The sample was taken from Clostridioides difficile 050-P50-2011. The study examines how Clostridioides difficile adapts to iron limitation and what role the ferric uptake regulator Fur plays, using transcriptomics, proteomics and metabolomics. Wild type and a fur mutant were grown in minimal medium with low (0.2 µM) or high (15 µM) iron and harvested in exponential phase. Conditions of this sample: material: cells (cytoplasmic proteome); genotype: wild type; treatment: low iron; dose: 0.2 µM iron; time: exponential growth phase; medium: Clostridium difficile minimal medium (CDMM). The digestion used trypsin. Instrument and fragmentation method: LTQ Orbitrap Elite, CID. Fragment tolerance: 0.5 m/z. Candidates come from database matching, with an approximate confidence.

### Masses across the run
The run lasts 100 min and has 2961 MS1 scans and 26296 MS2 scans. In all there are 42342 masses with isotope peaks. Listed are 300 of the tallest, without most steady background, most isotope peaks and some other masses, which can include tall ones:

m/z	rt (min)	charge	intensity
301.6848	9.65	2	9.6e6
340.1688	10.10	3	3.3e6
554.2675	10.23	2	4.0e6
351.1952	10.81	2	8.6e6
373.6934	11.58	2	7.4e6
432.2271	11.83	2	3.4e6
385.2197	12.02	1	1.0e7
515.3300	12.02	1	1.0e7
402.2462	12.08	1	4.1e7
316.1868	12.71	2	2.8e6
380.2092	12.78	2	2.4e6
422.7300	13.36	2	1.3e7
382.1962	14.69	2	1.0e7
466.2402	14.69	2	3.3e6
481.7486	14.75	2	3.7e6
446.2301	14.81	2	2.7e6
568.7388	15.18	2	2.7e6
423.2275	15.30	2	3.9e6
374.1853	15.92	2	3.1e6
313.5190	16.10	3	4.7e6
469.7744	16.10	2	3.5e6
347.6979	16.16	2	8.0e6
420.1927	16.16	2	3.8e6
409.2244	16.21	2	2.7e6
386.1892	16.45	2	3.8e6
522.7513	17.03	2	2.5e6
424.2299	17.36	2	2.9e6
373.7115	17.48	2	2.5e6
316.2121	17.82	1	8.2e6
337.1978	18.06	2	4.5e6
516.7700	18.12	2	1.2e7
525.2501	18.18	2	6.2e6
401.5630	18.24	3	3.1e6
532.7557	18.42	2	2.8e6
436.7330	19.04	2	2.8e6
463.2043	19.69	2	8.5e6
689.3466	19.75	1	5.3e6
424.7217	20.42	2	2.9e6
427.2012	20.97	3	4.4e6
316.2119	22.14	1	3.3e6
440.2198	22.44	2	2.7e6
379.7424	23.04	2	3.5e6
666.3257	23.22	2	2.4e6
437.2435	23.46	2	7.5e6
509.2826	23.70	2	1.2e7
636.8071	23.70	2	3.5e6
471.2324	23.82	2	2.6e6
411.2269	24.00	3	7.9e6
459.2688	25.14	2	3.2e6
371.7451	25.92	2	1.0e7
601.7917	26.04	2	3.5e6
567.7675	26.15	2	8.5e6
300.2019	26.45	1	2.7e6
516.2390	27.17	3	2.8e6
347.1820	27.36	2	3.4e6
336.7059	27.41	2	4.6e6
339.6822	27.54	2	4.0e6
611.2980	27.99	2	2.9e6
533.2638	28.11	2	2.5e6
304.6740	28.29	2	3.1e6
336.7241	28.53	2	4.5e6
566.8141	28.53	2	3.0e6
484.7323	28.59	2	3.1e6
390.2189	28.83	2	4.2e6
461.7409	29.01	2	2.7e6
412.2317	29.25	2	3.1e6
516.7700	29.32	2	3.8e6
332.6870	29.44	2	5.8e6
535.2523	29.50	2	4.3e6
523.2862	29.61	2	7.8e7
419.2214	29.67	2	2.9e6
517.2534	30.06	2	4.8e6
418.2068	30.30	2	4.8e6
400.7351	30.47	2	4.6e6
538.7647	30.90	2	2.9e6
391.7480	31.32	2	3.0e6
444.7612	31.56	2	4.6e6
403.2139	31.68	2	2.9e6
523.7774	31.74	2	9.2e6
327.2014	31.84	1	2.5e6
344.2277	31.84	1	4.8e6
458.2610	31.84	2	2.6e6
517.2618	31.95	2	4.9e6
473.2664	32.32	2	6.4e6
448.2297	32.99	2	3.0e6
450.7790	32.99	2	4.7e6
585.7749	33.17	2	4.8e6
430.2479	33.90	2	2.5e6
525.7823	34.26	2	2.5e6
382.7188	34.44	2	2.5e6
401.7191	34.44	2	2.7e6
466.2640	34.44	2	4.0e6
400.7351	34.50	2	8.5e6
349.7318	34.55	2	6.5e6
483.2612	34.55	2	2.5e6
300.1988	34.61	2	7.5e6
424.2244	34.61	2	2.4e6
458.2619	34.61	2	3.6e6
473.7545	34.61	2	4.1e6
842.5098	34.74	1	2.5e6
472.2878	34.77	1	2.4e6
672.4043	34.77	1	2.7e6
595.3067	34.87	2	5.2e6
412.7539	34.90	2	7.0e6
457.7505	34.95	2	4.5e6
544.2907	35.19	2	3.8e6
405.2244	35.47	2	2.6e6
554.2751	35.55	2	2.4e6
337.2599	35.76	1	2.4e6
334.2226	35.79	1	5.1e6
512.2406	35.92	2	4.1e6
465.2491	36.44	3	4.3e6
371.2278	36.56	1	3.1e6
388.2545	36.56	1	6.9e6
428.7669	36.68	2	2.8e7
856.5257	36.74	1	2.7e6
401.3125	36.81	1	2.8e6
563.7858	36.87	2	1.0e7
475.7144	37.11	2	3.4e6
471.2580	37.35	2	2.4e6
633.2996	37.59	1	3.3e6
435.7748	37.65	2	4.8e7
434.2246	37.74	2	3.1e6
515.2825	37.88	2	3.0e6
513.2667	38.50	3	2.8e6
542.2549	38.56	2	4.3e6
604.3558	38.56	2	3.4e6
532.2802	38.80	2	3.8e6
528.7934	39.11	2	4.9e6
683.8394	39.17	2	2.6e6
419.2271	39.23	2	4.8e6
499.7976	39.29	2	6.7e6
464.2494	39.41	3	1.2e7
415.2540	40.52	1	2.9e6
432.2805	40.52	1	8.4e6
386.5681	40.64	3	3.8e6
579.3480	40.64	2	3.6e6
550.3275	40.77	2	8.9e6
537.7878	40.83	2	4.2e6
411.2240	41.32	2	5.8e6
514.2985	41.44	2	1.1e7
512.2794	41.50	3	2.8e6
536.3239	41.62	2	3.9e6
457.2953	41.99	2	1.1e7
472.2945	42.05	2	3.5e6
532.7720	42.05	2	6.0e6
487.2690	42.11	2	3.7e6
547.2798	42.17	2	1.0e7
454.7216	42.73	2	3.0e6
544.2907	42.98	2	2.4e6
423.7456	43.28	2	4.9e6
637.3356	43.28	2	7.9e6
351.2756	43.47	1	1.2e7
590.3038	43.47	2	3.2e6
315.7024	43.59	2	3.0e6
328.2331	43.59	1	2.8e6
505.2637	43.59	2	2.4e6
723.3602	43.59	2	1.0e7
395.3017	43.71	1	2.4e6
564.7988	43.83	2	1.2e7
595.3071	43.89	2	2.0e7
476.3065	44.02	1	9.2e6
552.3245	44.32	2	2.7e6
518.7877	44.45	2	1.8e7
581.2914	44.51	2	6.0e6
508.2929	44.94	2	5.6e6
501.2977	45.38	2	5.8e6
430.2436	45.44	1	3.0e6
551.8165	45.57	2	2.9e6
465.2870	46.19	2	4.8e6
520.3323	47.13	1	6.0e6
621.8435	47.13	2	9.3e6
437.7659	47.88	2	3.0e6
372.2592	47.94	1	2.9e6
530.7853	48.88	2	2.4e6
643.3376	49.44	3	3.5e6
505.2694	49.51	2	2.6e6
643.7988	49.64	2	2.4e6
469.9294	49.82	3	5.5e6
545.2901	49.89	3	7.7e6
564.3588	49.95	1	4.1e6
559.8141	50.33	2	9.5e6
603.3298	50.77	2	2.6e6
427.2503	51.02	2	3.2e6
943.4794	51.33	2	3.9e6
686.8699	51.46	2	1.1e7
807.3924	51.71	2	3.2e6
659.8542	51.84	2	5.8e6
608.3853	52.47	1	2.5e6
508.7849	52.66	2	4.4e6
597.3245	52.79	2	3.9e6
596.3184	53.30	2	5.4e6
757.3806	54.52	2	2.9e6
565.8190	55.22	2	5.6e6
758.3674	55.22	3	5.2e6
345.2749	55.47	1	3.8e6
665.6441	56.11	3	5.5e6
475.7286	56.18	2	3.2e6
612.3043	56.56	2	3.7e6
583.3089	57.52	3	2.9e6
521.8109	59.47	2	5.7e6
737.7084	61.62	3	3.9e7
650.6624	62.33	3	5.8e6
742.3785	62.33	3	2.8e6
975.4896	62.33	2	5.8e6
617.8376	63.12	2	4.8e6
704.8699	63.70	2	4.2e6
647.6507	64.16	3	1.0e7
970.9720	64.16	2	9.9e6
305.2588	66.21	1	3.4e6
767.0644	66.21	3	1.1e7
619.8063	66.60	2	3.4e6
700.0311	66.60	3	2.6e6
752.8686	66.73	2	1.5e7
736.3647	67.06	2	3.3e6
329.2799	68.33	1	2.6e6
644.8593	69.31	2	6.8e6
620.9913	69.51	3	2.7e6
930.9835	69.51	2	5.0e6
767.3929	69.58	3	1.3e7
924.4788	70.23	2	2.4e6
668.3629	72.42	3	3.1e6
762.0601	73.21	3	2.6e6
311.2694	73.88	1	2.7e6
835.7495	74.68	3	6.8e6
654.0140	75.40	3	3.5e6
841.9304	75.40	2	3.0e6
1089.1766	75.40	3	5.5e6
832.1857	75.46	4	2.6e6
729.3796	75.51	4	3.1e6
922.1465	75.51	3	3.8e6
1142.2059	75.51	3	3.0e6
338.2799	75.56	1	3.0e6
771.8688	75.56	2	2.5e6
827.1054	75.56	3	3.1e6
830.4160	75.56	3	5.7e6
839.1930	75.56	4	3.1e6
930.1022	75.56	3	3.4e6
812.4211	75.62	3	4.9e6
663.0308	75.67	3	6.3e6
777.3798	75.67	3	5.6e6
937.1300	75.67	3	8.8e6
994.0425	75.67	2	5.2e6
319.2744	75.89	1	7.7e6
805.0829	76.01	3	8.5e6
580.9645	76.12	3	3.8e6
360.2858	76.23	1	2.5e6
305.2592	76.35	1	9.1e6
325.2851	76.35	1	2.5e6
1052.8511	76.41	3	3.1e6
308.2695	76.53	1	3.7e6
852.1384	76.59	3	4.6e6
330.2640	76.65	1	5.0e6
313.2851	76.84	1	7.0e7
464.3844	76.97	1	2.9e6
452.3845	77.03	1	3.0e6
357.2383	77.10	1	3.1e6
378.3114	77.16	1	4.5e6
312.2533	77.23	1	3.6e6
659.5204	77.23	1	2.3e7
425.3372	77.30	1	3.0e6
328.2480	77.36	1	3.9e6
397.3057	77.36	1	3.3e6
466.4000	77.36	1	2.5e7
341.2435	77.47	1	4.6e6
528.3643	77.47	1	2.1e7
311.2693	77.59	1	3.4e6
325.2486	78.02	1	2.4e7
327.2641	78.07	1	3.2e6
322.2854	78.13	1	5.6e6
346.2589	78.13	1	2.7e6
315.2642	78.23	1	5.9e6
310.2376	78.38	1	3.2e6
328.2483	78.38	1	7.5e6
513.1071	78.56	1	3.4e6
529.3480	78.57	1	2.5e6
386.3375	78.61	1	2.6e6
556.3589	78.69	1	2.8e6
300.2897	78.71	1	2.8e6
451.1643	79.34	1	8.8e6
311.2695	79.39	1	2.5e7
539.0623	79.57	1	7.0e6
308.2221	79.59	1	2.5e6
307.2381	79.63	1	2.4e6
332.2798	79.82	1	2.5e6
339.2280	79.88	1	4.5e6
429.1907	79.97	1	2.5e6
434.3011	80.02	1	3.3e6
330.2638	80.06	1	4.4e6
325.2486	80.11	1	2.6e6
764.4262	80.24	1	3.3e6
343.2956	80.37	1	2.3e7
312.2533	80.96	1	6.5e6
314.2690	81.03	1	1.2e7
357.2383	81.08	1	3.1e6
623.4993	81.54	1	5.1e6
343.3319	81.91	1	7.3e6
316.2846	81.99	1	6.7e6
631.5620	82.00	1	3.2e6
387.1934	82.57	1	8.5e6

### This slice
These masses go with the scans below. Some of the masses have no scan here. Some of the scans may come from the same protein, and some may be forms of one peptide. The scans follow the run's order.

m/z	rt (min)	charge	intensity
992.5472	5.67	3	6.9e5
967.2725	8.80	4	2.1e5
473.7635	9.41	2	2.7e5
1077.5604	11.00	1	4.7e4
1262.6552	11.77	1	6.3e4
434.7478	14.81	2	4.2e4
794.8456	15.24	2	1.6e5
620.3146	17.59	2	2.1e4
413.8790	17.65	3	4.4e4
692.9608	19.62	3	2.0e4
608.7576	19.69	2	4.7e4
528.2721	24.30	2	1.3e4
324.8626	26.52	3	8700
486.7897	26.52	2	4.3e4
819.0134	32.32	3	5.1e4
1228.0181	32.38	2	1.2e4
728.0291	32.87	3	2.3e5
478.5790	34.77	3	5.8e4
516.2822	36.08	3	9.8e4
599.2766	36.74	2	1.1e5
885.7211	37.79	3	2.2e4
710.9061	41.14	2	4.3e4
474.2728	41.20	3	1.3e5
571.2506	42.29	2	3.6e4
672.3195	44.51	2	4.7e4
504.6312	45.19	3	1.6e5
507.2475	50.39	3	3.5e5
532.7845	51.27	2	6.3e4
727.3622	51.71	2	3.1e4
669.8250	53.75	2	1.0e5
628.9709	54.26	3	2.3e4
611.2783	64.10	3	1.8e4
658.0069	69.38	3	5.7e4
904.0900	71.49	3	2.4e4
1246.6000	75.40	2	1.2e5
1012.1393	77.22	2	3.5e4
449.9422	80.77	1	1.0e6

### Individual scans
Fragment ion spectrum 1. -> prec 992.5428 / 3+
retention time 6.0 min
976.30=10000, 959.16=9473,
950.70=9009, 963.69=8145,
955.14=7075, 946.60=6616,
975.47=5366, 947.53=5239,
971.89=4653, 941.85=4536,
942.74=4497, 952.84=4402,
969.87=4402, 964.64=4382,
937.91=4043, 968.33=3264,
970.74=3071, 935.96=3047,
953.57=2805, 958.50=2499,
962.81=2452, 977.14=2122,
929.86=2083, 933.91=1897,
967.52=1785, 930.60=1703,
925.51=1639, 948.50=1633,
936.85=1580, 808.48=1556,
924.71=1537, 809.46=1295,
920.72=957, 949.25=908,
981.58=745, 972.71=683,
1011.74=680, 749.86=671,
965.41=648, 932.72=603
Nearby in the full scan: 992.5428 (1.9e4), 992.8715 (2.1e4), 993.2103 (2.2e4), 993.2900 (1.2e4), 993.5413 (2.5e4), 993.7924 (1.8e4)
Hits: no reliable match

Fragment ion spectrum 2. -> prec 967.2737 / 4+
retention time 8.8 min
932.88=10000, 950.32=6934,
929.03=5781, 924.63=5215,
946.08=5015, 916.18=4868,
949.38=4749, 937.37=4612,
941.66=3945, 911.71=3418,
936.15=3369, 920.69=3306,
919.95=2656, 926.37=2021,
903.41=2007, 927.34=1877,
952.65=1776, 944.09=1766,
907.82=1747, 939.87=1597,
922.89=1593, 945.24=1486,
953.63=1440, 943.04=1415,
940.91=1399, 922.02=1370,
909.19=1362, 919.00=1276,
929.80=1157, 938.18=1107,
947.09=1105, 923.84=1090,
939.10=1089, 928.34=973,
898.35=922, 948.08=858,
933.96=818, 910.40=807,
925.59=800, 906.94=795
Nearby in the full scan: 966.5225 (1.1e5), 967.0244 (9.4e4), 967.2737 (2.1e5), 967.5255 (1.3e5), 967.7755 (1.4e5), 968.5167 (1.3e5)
Hits: no reliable match

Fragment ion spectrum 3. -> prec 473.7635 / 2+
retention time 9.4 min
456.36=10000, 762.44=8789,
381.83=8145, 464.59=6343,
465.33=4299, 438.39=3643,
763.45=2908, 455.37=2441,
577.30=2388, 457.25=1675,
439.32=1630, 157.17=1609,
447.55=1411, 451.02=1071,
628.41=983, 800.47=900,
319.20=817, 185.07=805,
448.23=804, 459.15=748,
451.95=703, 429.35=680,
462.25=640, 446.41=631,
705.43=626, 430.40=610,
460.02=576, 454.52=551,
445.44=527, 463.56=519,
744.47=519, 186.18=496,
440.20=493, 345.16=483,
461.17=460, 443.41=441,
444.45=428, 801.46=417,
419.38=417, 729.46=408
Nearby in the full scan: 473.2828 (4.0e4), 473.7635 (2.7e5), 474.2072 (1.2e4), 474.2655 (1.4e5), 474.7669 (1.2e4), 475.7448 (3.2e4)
Hits:
- AIGKEETAK	high, 99%
Protein: DUF8180 domain-containing protein (SAMEA1710456_02106, A0AAX3H0Z5)
Fragment annotation: 157.17 is a2; 185.07 is b2; 319.20 is y3; 381.83 is y7++; 438.39 is y8++; 448.23 is y4; 464.59 is p-H2O++; 577.30 is y5; 628.41 is b6; 705.43 is y6; 729.46 is b7; 744.47 is y7-H2O; 762.44 is y7; 763.45 is y7 M+1; 800.47 is b8; 801.46 is b8 M+1

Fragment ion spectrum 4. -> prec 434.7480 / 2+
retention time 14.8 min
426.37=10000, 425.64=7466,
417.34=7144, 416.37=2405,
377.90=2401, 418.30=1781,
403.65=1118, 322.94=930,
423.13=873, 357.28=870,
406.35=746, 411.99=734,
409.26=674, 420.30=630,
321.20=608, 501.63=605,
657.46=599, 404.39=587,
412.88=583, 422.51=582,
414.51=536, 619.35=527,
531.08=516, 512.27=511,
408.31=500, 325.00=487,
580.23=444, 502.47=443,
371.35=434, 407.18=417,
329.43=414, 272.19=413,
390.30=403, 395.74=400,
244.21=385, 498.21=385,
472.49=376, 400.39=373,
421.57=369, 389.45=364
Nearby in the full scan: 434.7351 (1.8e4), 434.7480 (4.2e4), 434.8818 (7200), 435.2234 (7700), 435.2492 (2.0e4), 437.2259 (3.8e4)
Hits:
- NPGKDLPK	low, 60%
Protein: Putative amino acid permease (steT, A0A031W9F6), if the peptide is right
Fragment annotation: 244.21 is y2; 357.28 is y3; 377.90 is y7++; 425.64 is p-H2O++; 512.27 is b5; 657.46 is y6

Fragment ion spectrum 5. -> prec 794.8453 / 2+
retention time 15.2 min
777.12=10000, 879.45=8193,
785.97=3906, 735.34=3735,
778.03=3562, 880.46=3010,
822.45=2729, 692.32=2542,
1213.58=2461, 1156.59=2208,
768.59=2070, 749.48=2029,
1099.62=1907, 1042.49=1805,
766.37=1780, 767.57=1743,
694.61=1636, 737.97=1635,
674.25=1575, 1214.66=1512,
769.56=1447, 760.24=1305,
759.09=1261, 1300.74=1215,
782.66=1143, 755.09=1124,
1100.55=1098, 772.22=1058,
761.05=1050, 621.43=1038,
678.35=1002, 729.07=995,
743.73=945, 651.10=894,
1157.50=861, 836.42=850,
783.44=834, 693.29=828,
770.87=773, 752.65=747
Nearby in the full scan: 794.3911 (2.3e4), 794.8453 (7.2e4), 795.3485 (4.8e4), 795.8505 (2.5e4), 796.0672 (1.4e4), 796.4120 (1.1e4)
Hits:
- GGSSSGGGYGSGGGGSSSVK	high, 99%
Protein: Keratin, type II cytoskeletal 2 epidermal (KRT2, P35908, Homo sapiens) (or a close relative), a common contaminant
Fragment annotation: 621.43 is y7; 651.10 is y16++; 678.35 is y8; 692.32 is b9-H2O; 693.29 is b9-H2O M+1; 694.61 is y17++; 735.34 is y9; 737.97 is y18++; 766.37 is y19++; 785.97 is p-H2O++; 822.45 is y10; 836.42 is b11-H2O; 879.45 is y11; 880.46 is y11 M+1; 1042.49 is y12; 1099.62 is y13; 1100.55 is y13 M+1; 1156.59 is y14; 1157.50 is y14 M+1; 1213.58 is y15; 1214.66 is y15 M+1; 1300.74 is y16

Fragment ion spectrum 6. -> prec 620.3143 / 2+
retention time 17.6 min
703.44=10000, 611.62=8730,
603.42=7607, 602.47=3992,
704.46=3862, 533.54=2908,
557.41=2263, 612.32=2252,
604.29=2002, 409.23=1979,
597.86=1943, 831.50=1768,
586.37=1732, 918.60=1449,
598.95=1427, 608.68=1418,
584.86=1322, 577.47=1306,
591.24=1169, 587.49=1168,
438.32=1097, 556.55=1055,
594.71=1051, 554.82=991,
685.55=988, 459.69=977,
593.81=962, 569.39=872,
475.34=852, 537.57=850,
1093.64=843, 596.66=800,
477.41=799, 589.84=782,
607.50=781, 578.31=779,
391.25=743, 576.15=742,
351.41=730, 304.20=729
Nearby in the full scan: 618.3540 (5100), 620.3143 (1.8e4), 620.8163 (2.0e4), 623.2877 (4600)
Hits:
- SSFSKPESATAK	high, 99%
Protein: Peptidylprolyl isomerase (KRQ00_000484, A0A9P3YMC0)
Fragment annotation: 304.20 is b3-H2O; 391.25 is b4-H2O; 409.23 is b4; 477.41 is y5; 533.54 is y10++; 537.57 is b5; 611.62 is p-H2O++; 703.44 is y7; 704.46 is y7 M+1; 831.50 is y8; 918.60 is y9; 1093.64 is b11

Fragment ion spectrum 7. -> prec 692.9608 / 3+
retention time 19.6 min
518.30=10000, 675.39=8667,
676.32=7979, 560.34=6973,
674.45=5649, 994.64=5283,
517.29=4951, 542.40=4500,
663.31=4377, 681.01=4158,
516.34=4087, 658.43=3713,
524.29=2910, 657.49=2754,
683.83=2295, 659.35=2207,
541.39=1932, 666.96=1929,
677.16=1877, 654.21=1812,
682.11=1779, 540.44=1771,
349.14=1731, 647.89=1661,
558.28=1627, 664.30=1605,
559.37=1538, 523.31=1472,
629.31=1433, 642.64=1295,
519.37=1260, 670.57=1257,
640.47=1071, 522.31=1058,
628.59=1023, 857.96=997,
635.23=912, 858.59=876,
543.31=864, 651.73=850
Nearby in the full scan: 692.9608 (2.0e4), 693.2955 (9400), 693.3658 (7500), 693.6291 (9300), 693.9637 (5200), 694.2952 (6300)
Hits:
- GGSSSGGGYGSGGGGSSSVKGSSGEA	low, 60%
Protein: Keratin, type II cytoskeletal 2 epidermal (KRT2, P35908, Homo sapiens) (or a close relative), a common contaminant, if the peptide is right
Fragment annotation: 635.23 is y7; 663.31 is b18-H2O++; 857.96 is b22++; 994.64 is b25++

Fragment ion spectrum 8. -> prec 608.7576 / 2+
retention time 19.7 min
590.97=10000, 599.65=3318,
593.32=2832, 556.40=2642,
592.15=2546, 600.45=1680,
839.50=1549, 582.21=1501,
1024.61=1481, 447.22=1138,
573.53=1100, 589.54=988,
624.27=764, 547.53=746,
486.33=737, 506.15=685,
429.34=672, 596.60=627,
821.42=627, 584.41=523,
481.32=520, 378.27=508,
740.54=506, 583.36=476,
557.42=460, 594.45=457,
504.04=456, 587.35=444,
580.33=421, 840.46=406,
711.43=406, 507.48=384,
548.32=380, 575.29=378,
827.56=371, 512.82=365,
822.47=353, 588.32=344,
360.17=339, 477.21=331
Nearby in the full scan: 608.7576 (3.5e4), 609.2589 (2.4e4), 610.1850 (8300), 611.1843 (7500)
Hits:
- QSSSSFSQGQSS	high, 99%
Protein: Keratin, type I cytoskeletal 16 (KRT16, P08779, Homo sapiens) (or a close relative), a common contaminant
Fragment annotation: 360.17 is y4-H2O; 378.27 is y4; 477.21 is b5; 506.15 is y5; 575.29 is y6-H2O; 593.32 is y6; 594.45 is y6 M+1; 599.65 is p-H2O++; 624.27 is b6; 711.43 is b7; 740.54 is y7; 821.42 is b8-H2O; 827.56 is y8; 839.50 is b8; 840.46 is b8 M+1; 1024.61 is b10

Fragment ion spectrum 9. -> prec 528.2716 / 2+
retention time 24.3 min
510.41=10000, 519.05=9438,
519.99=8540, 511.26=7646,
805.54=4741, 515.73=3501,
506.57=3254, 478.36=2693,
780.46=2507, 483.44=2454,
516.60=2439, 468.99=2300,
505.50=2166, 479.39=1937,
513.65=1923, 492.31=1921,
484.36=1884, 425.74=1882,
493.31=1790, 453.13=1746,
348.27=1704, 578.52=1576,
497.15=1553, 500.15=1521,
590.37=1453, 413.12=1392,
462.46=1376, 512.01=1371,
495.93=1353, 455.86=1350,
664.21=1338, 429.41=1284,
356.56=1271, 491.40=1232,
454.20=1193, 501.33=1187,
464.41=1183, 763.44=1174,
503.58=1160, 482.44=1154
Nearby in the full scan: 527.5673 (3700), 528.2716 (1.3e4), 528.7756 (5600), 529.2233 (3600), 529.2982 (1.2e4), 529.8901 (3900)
Hits: unidentified

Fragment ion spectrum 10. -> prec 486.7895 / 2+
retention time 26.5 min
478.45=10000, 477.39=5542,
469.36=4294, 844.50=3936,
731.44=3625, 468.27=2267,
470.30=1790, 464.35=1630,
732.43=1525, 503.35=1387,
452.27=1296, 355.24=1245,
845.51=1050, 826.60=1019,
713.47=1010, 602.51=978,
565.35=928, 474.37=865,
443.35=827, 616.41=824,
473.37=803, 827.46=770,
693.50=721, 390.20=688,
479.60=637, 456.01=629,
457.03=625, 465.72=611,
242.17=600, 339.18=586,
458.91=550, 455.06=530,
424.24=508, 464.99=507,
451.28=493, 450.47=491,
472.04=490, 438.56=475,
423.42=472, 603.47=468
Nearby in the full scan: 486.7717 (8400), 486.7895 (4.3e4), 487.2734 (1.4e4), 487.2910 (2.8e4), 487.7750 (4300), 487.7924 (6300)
Hits:
- KIEENVLK	high, 98%
Protein: Peptidylprolyl isomerase (KRQ00_000484, A0A9P3YMC0)
Fragment annotation: 473.37 is y4; 477.39 is p-H2O++; 602.51 is y5; 603.47 is y5 M+1; 713.47 is b6; 731.44 is y6; 732.43 is y6 M+1; 826.60 is b7; 844.50 is y7; 845.51 is y7 M+1

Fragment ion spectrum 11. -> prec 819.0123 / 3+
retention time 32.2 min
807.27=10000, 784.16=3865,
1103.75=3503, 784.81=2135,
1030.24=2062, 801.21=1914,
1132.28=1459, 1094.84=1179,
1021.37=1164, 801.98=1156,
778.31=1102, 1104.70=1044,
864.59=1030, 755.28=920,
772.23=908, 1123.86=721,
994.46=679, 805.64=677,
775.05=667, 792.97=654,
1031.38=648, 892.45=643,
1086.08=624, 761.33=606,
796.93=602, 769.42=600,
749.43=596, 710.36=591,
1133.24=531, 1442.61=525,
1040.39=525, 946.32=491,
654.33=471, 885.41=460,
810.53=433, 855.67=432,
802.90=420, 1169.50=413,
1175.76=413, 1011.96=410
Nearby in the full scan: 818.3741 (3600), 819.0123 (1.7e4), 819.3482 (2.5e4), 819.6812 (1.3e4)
Hits:
- GGSSSGGGYGSGGGGSSSVKGSSGEAFGSS	fairly high, 90%
Protein: Keratin, type II cytoskeletal 2 epidermal (KRT2, P35908, Homo sapiens) (or a close relative), a common contaminant
Fragment annotation: 654.33 is y7; 710.36 is b9; 749.43 is b10-H2O; 801.21 is y19++; 864.59 is y21-H2O++; 885.41 is y10; 892.45 is b23-H2O++; 994.46 is b25++; 1011.96 is y24++; 1021.37 is b26-NH3++ or b26-H2O++; 1030.24 is b26++; 1040.39 is y25++; 1094.84 is b27-H2O++ or b27-NH3++; 1103.75 is b27++; 1132.28 is b28++; 1169.50 is b16; 1175.76 is b29++; 1442.61 is b19

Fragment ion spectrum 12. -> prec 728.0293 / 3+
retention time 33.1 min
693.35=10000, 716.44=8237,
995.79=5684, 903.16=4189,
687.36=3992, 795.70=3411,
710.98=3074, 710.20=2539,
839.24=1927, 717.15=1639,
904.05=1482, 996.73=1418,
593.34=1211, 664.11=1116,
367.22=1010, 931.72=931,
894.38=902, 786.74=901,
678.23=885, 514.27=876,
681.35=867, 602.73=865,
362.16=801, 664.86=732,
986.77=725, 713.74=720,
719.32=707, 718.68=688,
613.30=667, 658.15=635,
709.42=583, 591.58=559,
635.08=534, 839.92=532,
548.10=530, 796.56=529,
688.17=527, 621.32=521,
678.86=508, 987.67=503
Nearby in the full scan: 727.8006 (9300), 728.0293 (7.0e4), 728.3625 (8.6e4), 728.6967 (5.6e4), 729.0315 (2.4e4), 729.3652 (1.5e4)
Hits:
- QTRPILKEQSSSSFSQGQSS	high, 99%
Protein: Keratin, type I cytoskeletal 16 (KRT16, P08779, Homo sapiens) (or a close relative), a common contaminant
Fragment annotation: 548.10 is b9++; 591.58 is b10++; 593.34 is y6; 635.08 is b11++; 664.11 is b18+++; 678.23 is b12++; 681.35 is a6; 693.35 is b19+++; 709.42 is b6; 795.70 is b14++; 839.24 is b15++; 894.38 is b16-H2O++ or b16-NH3++; 903.16 is b16++; 931.72 is b17++; 995.79 is b18++

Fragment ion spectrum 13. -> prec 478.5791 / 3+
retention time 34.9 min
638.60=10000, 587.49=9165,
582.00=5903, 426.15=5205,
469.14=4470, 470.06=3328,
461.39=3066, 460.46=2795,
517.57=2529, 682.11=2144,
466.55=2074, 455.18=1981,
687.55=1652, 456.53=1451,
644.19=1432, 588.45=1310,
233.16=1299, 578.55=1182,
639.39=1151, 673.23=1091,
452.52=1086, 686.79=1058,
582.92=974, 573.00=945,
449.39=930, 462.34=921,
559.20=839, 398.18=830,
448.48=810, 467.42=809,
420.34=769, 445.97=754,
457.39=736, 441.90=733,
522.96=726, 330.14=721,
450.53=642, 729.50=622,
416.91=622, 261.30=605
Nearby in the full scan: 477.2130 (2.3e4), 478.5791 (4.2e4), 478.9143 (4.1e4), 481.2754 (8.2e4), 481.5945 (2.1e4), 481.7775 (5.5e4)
Hits:
- ASLENSLEETKGR	fairly high, 95%
Protein: Keratin, type I cytoskeletal 16 (KRT16, P08779, Homo sapiens) (or a close relative), a common contaminant
Fragment annotation: 416.91 is y7++; 426.15 is y11+++; 455.18 is y12+++; 460.46 is y8++; 461.39 is y4; 462.34 is y4 M+1; 517.57 is y9++; 582.00 is y10++; 638.60 is y11++; 682.11 is y12++

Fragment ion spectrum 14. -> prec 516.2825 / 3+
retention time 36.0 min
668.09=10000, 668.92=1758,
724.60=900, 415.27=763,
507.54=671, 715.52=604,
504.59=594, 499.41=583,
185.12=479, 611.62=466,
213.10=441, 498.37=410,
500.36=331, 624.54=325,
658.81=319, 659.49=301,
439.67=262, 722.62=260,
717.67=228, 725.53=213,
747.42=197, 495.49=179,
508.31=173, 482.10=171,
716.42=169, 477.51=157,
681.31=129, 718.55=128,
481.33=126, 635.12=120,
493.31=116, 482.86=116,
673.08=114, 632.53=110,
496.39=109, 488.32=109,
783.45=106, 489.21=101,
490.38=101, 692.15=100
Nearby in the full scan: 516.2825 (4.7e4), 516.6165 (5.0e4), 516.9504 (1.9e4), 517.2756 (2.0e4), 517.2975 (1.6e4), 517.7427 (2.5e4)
Hits:
- VLSSVNVTEDEKVK	fairly high, 90%
Protein: Peptidylprolyl isomerase (KRQ00_000484, A0A9P3YMC0)
Fragment annotation: 185.12 is a2; 213.10 is b2; 624.54 is y11++; 658.81 is y12-H2O++; 668.09 is y12++; 715.52 is y13-H2O++; 724.60 is y13++

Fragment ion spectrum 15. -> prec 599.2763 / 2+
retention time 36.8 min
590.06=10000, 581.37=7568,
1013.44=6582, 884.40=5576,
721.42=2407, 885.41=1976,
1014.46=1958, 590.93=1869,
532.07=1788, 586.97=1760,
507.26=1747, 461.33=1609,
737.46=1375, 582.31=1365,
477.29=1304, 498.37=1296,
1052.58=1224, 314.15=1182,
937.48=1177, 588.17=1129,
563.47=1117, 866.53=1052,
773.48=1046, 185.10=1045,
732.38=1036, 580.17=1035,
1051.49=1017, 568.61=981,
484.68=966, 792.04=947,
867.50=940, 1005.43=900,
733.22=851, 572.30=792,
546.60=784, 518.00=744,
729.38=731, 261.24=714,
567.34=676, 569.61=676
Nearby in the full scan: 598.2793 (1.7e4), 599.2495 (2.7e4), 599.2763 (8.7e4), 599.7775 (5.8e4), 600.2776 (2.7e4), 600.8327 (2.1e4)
Hits:
- AIEYMEEANK	high, 99%
Protein: DUF8180 domain-containing protein (SAMEA1710456_02106, A0AAX3H0Z5)
Fragment annotation: 185.10 is b2; 261.24 is y2; 314.15 is b3; 461.33 is y4; 477.29 is b4; 507.26 is y8++; 572.30 is y5-H2O; 721.42 is y6; 737.46 is b6; 866.53 is b7; 884.40 is y7; 885.41 is y7 M+1; 937.48 is b8; 1013.44 is y8; 1014.46 is y8 M+1; 1051.49 is b9

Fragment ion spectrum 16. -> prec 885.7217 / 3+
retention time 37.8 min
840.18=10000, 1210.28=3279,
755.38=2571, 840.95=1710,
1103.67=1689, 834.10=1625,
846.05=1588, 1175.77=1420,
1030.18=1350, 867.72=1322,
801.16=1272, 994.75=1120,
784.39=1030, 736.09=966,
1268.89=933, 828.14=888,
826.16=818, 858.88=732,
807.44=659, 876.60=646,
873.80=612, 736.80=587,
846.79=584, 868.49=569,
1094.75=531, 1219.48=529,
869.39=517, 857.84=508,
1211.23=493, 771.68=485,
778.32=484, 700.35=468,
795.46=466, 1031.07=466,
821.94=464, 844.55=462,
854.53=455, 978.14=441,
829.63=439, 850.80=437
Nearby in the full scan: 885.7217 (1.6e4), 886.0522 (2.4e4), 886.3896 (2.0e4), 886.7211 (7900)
Against scan 11, this peptide measures about 200.13 Da heavier. Recurring here: scan 11's b25++, b26++, b27++ and b29++.
Hits:
- GGSSSGGGYGSGGGGSSSVKGSSGEAFGSSVT	fairly high, 85%
Protein: Keratin, type II cytoskeletal 2 epidermal (KRT2, P35908, Homo sapiens) (or a close relative), a common contaminant
Fragment annotation: 700.35 is y15++; 844.55 is y19++; 857.84 is b22++; 994.75 is b25++; 1030.18 is b26++; 1103.67 is b27++; 1175.77 is b29++; 1210.28 is b30-H2O++; 1268.89 is b31++

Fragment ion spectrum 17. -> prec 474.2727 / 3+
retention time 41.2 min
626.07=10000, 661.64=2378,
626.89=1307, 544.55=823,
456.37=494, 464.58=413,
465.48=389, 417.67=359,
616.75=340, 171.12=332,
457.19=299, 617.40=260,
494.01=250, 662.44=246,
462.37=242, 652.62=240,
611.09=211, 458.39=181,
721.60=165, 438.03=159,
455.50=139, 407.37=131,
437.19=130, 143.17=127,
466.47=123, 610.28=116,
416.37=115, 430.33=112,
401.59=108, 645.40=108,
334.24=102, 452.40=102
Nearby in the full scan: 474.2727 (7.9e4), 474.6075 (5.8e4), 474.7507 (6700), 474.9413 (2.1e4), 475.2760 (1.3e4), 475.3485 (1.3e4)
Hits:
- VAYTLATDKTLPK	high, 99%
Protein: Putative amino acid permease (steT, A0A031W9F6)
Fragment annotation: 171.12 is b2; 494.01 is y9++; 544.55 is y10++; 626.07 is y11++; 661.64 is y12++

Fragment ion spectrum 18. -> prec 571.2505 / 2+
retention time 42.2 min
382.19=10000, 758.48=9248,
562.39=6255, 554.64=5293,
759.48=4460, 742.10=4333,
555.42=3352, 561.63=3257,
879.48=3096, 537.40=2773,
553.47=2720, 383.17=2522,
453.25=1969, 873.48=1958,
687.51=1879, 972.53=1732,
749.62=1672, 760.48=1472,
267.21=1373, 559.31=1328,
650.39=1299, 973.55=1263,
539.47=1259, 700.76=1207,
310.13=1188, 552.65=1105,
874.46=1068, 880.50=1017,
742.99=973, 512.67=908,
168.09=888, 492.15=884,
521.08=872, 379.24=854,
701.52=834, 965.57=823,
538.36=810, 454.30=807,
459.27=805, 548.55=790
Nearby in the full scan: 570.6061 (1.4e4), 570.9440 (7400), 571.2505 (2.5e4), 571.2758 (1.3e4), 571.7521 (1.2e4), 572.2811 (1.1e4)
Hits:
- DM[+15.9949]GGDLGTFGR	fairly high, 90%
Protein: Peptidylprolyl isomerase (KRQ00_000484, A0A9P3YMC0)
Fragment annotation: 379.24 is y3; 492.15 is b5; 537.40 is y5; 538.36 is y5 M+1; 562.39 is p-H2O++; 650.39 is y6; 879.48 is y9; 880.50 is y9 M+1

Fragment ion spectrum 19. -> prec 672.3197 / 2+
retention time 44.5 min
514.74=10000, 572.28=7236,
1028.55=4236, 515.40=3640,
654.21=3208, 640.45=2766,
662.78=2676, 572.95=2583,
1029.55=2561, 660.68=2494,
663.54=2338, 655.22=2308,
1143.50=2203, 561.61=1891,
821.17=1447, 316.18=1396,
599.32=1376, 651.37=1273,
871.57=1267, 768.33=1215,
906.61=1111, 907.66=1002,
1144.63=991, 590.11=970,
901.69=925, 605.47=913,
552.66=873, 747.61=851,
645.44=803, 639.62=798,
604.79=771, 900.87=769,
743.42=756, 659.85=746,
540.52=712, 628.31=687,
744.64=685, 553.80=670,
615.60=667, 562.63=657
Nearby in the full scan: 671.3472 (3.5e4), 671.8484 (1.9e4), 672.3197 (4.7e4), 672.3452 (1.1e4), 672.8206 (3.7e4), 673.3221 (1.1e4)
Hits:
- SLDPYQAM[+15.9949]QFK	high, 99%
Protein: Peptidylprolyl isomerase (KRQ00_000484, A0A9P3YMC0)
Fragment annotation: 316.18 is b3; 514.74 is y8++; 572.28 is y9++; 640.45 is y5; 768.33 is y6; 1028.55 is y8; 1029.55 is y8 M+1; 1143.50 is y9; 1144.63 is y9 M+1

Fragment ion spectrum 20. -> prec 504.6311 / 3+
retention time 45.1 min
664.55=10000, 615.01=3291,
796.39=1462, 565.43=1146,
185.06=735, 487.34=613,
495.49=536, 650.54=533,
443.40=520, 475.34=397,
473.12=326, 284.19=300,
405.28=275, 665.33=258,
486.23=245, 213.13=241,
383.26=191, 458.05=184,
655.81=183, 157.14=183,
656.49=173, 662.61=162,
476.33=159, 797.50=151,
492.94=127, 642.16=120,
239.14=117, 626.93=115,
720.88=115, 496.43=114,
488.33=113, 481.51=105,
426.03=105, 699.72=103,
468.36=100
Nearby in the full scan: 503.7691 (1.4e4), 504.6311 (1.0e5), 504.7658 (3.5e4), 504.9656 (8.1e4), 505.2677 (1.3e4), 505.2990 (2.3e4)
Hits:
- ALVVIADKNDNVIK	high, 99%
Protein: Large ribosomal subunit protein uL4 (rplD, Q18CF9)
Fragment annotation: 185.06 is b2; 284.19 is b3; 443.40 is y12+++; 565.43 is y10++; 615.01 is y11++; 664.55 is y12++

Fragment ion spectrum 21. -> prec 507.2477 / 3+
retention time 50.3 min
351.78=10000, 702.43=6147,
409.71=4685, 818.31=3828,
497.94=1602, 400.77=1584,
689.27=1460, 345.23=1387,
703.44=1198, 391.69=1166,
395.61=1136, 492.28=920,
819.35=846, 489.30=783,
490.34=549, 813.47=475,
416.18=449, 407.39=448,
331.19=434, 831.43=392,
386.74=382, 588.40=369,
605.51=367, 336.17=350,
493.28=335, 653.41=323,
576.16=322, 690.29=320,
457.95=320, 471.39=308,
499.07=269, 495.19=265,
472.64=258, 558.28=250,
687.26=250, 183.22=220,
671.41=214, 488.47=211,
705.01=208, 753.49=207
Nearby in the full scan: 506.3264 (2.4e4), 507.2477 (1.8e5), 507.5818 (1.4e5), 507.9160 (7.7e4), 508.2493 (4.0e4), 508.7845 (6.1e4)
Hits: unassigned

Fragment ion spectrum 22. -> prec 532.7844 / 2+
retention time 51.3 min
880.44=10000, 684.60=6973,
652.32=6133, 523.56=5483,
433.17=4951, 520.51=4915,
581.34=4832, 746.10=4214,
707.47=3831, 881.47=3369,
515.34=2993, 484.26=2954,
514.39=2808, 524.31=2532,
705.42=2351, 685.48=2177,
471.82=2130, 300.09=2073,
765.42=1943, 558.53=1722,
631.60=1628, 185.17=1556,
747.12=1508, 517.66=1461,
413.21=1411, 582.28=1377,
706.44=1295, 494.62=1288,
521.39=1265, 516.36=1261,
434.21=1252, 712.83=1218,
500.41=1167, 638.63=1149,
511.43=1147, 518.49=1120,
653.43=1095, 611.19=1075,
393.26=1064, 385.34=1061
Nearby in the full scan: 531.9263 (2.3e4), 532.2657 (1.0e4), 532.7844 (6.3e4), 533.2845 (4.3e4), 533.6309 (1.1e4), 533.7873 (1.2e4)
Hits:
- AIDLAFESAK	high, 99%
Protein: Class III stress response-related ATPase (clpC, A0AAX3H3H5)
Fragment annotation: 185.17 is b2; 300.09 is b3; 385.34 is a4; 413.21 is b4; 434.21 is y4; 484.26 is b5; 523.56 is p-H2O++; 581.34 is y5; 582.28 is y5 M+1; 652.32 is y6; 653.43 is y6 M+1; 765.42 is y7; 880.44 is y8; 881.47 is y8 M+1

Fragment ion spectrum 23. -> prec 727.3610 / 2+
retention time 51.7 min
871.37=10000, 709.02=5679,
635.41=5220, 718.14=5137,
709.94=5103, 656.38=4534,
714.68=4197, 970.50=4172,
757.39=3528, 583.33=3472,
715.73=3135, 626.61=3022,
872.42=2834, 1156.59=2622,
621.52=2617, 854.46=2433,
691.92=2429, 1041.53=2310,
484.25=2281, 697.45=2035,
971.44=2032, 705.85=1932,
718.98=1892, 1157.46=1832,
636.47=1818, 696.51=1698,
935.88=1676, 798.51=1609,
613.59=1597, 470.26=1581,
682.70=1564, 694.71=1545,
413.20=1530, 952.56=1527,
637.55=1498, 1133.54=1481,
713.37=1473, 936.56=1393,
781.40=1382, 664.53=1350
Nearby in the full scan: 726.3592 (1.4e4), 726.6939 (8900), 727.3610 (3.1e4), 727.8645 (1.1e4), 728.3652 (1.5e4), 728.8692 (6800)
Hits:
- ALLDAVNTGDYSSK	high, 99%
Protein: Proline iminopeptidase (pip, Q184M8)
Fragment annotation: 413.20 is b4; 484.25 is y4 or b5; 583.33 is b6; 635.41 is y12++; 656.38 is y6; 691.92 is y13++; 697.45 is b7; 718.14 is p-H2O++; 757.39 is y7; 781.40 is b8-NH3; 798.51 is b8; 871.37 is y8; 872.42 is y8 M+1; 952.56 is b10-H2O; 970.50 is y9; 971.44 is y9 M+1; 1041.53 is y10; 1133.54 is b11; 1156.59 is y11; 1157.46 is y11 M+1

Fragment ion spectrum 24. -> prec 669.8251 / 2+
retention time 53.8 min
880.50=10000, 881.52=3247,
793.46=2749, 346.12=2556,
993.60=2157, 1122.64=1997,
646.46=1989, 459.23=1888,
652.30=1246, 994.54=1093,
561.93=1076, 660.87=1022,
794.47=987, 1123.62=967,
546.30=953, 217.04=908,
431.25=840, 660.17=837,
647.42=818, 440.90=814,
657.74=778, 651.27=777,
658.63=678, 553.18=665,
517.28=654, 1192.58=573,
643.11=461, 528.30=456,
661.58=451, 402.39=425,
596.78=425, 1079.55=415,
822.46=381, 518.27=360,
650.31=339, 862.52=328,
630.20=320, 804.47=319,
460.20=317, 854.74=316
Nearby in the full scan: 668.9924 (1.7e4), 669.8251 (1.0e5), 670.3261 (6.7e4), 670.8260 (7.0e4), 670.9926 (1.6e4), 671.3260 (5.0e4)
Hits:
- SEEISFEDAALK	high, 99%
Protein: Peptidylprolyl isomerase (KRQ00_000484, A0A9P3YMC0)
Fragment annotation: 217.04 is b2; 346.12 is b3; 402.39 is y4; 431.25 is a4; 440.90 is y8++; 459.23 is b4; 460.20 is b4 M+1; 517.28 is y5; 528.30 is b5-H2O; 546.30 is b5; 561.93 is y10++; 646.46 is y6; 647.42 is y6 M+1; 660.87 is p-H2O++; 793.46 is y7; 794.47 is y7 M+1; 804.47 is b7-H2O; 822.46 is b7; 862.52 is y8-H2O; 880.50 is y8; 881.52 is y8 M+1; 993.60 is y9; 994.54 is y9 M+1; 1079.55 is b10; 1122.64 is y10; 1123.62 is y10 M+1; 1192.58 is b11

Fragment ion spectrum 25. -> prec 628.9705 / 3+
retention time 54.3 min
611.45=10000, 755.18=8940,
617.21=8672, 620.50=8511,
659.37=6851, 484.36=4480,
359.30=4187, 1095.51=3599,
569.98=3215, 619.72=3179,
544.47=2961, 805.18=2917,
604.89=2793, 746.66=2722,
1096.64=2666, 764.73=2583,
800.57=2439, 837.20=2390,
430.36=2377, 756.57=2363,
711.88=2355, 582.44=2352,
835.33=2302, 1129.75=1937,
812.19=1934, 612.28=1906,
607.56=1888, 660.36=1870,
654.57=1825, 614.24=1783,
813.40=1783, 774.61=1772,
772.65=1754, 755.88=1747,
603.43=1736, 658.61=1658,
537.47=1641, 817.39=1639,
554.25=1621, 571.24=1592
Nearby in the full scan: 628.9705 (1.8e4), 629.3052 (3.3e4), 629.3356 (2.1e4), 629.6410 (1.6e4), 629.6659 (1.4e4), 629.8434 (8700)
Hits:
- EFVSDKEYDIDNAIAR	high, 99%
Protein: Membrane protein (CD630_27270, Q183G3)
Fragment annotation: 359.30 is y3; 430.36 is y4; 544.47 is y5; 604.89 is b10-H2O++; 614.24 is b10++; 654.57 is y11++; 659.37 is y6; 660.36 is y6 M+1; 711.88 is y12++; 755.18 is y13++ or b13-H2O++; 805.18 is y14++; 817.39 is b7-H2O; 835.33 is b7; 1095.51 is b9-H2O; 1096.64 is b9-H2O M+1

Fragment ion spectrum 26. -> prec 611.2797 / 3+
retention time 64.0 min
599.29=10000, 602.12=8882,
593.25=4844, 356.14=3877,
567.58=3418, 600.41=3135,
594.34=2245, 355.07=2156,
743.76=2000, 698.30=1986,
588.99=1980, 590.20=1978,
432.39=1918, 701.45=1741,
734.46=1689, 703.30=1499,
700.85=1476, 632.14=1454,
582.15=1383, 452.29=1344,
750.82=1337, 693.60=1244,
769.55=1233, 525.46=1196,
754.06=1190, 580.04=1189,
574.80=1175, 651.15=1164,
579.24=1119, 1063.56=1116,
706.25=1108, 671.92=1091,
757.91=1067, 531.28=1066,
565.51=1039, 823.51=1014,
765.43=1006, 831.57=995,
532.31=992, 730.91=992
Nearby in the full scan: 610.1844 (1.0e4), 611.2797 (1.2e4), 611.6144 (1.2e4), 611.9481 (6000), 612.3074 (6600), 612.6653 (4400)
Hits:
- GQM[+15.9949]VPEFEEAVFSM[+15.9949]AK	fairly high, 90%
Protein: Peptidylprolyl isomerase (KRQ00_000484, A0A9P3YMC0)
Fragment annotation: 432.39 is b4; 452.29 is y4; 567.58 is b10++; 599.29 is y5; 600.41 is y5 M+1; 698.30 is y6; 700.85 is y12++; 734.46 is b13++; 750.82 is y13++; 769.55 is y7; 1063.56 is b9

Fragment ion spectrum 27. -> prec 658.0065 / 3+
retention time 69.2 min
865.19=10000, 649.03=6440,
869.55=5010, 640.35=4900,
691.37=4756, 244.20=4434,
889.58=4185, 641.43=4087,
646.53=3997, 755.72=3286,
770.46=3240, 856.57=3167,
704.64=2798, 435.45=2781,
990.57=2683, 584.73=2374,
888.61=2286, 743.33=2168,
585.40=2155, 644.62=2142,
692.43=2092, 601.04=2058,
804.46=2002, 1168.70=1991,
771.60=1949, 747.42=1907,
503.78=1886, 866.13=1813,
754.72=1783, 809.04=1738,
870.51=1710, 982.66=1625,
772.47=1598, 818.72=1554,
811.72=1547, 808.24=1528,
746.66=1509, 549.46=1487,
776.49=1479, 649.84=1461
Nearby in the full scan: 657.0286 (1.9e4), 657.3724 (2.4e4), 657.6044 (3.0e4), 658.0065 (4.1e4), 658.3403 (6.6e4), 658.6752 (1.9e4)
Hits:
- VQNSEVIVLDALNM[+15.9949]DAPK	fairly high, 90%
Protein: Large ribosomal subunit protein uL4 (rplD, Q18CF9)
Fragment annotation: 244.20 is y2; 435.45 is b8++; 549.46 is b10++; 584.73 is b11++; 640.35 is b6-NH3; 691.37 is y6; 692.43 is y6 M+1; 770.46 is b7; 771.60 is b7 M+1; 804.46 is y7; 865.19 is b16++; 869.55 is b8; 870.51 is b8 M+1; 982.66 is b9; 990.57 is y9; 1168.70 is b11

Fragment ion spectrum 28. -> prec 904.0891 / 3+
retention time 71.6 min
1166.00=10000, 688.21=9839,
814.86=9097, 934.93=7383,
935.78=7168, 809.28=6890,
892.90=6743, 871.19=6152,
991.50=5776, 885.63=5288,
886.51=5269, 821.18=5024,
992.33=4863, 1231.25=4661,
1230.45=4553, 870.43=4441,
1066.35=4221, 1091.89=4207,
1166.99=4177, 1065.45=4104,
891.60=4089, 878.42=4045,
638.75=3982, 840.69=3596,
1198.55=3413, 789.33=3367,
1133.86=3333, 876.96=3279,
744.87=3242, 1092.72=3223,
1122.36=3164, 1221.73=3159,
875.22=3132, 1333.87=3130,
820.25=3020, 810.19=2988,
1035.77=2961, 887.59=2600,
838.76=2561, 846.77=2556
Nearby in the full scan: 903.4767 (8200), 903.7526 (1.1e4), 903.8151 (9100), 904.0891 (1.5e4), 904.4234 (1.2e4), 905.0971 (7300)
Hits: none found

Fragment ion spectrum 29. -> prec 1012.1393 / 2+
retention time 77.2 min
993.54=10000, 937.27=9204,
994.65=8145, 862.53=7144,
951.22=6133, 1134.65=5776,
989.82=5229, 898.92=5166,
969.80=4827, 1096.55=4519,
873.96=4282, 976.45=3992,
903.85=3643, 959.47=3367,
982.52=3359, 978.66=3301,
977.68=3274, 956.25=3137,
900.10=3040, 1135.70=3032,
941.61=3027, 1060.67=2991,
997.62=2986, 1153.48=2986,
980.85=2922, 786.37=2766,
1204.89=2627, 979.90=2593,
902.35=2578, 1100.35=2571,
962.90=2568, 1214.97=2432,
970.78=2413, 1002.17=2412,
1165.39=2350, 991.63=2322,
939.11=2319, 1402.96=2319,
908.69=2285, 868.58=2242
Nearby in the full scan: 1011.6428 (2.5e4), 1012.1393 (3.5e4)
Hits: no peptide assigned

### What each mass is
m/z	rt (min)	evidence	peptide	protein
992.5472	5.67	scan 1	no label	-
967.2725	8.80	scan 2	no label	-
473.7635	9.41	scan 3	AIGKEETAK	DUF8180 domain-containing protein (A0AAX3H0Z5)
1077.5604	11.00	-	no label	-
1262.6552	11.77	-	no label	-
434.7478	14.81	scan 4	NPGKDLPK (uncertain)	steT, if the peptide is right
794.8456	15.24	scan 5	GGSSSGGGYGSGGGGSSSVK	KRT2 of Homo sapiens (or a close relative), a contaminant
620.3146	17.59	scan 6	SSFSKPESATAK	Peptidylprolyl isomerase (A0A9P3YMC0)
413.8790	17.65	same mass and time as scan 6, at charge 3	SSFSKPESATAK	Peptidylprolyl isomerase (A0A9P3YMC0)
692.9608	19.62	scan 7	GGSSSGGGYGSGGGGSSSVKGSSGEA (uncertain)	KRT2 of Homo sapiens (or a close relative), a contaminant, if the peptide is right
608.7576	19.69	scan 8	QSSSSFSQGQSS	KRT16 of Homo sapiens (or a close relative), a contaminant
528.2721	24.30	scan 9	no label	-
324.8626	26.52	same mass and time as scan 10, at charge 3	KIEENVLK	Peptidylprolyl isomerase (A0A9P3YMC0)
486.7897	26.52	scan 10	KIEENVLK	Peptidylprolyl isomerase (A0A9P3YMC0)
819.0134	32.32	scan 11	GGSSSGGGYGSGGGGSSSVKGSSGEAFGSS	KRT2 of Homo sapiens (or a close relative), a contaminant
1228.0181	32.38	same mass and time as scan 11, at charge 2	GGSSSGGGYGSGGGGSSSVKGSSGEAFGSS	KRT2 of Homo sapiens (or a close relative), a contaminant
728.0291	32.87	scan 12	QTRPILKEQSSSSFSQGQSS	KRT16 of Homo sapiens (or a close relative), a contaminant
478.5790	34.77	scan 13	ASLENSLEETKGR	KRT16 of Homo sapiens (or a close relative), a contaminant
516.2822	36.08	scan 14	VLSSVNVTEDEKVK	Peptidylprolyl isomerase (A0A9P3YMC0)
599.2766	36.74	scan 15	AIEYMEEANK	DUF8180 domain-containing protein (A0AAX3H0Z5)
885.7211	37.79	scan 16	GGSSSGGGYGSGGGGSSSVKGSSGEAFGSSVT	KRT2 of Homo sapiens (or a close relative), a contaminant
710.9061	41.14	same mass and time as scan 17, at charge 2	VAYTLATDKTLPK	steT
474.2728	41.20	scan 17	VAYTLATDKTLPK	steT
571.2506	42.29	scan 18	DM[+15.9949]GGDLGTFGR	Peptidylprolyl isomerase (A0A9P3YMC0)
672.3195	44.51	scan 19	SLDPYQAM[+15.9949]QFK	Peptidylprolyl isomerase (A0A9P3YMC0)
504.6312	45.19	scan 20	ALVVIADKNDNVIK	rplD
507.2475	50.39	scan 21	no label	-
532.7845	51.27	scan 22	AIDLAFESAK	clpC
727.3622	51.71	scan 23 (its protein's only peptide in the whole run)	ALLDAVNTGDYSSK	pip (rests on one peptide)
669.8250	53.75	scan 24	SEEISFEDAALK	Peptidylprolyl isomerase (A0A9P3YMC0)
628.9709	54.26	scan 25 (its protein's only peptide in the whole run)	EFVSDKEYDIDNAIAR	Membrane protein (Q183G3) (rests on one peptide)
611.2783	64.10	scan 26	GQM[+15.9949]VPEFEEAVFSM[+15.9949]AK	Peptidylprolyl isomerase (A0A9P3YMC0)
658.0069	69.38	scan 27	VQNSEVIVLDALNM[+15.9949]DAPK	rplD
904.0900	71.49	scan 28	no label	-
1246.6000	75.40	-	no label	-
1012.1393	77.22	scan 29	no label	-
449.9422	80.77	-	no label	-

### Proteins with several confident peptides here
- Scans 3 and 15: 2 peptides of DUF8180 domain-containing protein (SAMEA1710456_02106, A0AAX3H0Z5). These scans cover residues 85-93 and 98-107 of its 116 residues.
- Scans 5, 11 and 16: 3 peptides of Keratin, type II cytoskeletal 2 epidermal (KRT2, P35908, Homo sapiens), a common contaminant. These scans cover residues 604-635 of its 639 residues. Scan 7 may belong here too.
- Scans 6, 10, 14, 18, 19, 24 and 26: 7 peptides of Peptidylprolyl isomerase (KRQ00_000484, A0A9P3YMC0). These scans cover residues 25-35, 74-81, 88-101, 108-119, 138-149 and 157-183 of its 251 residues.
- Scans 8, 12 and 13: 3 peptides of Keratin, type I cytoskeletal 16 (KRT16, P08779, Homo sapiens), a common contaminant. These scans cover residues 355-367 and 454-473 of its 473 residues.
- Scans 20 and 27: 2 peptides of Large ribosomal subunit protein uL4 (rplD, Q18CF9). These scans cover residues 118-135 and 152-165 of its 207 residues.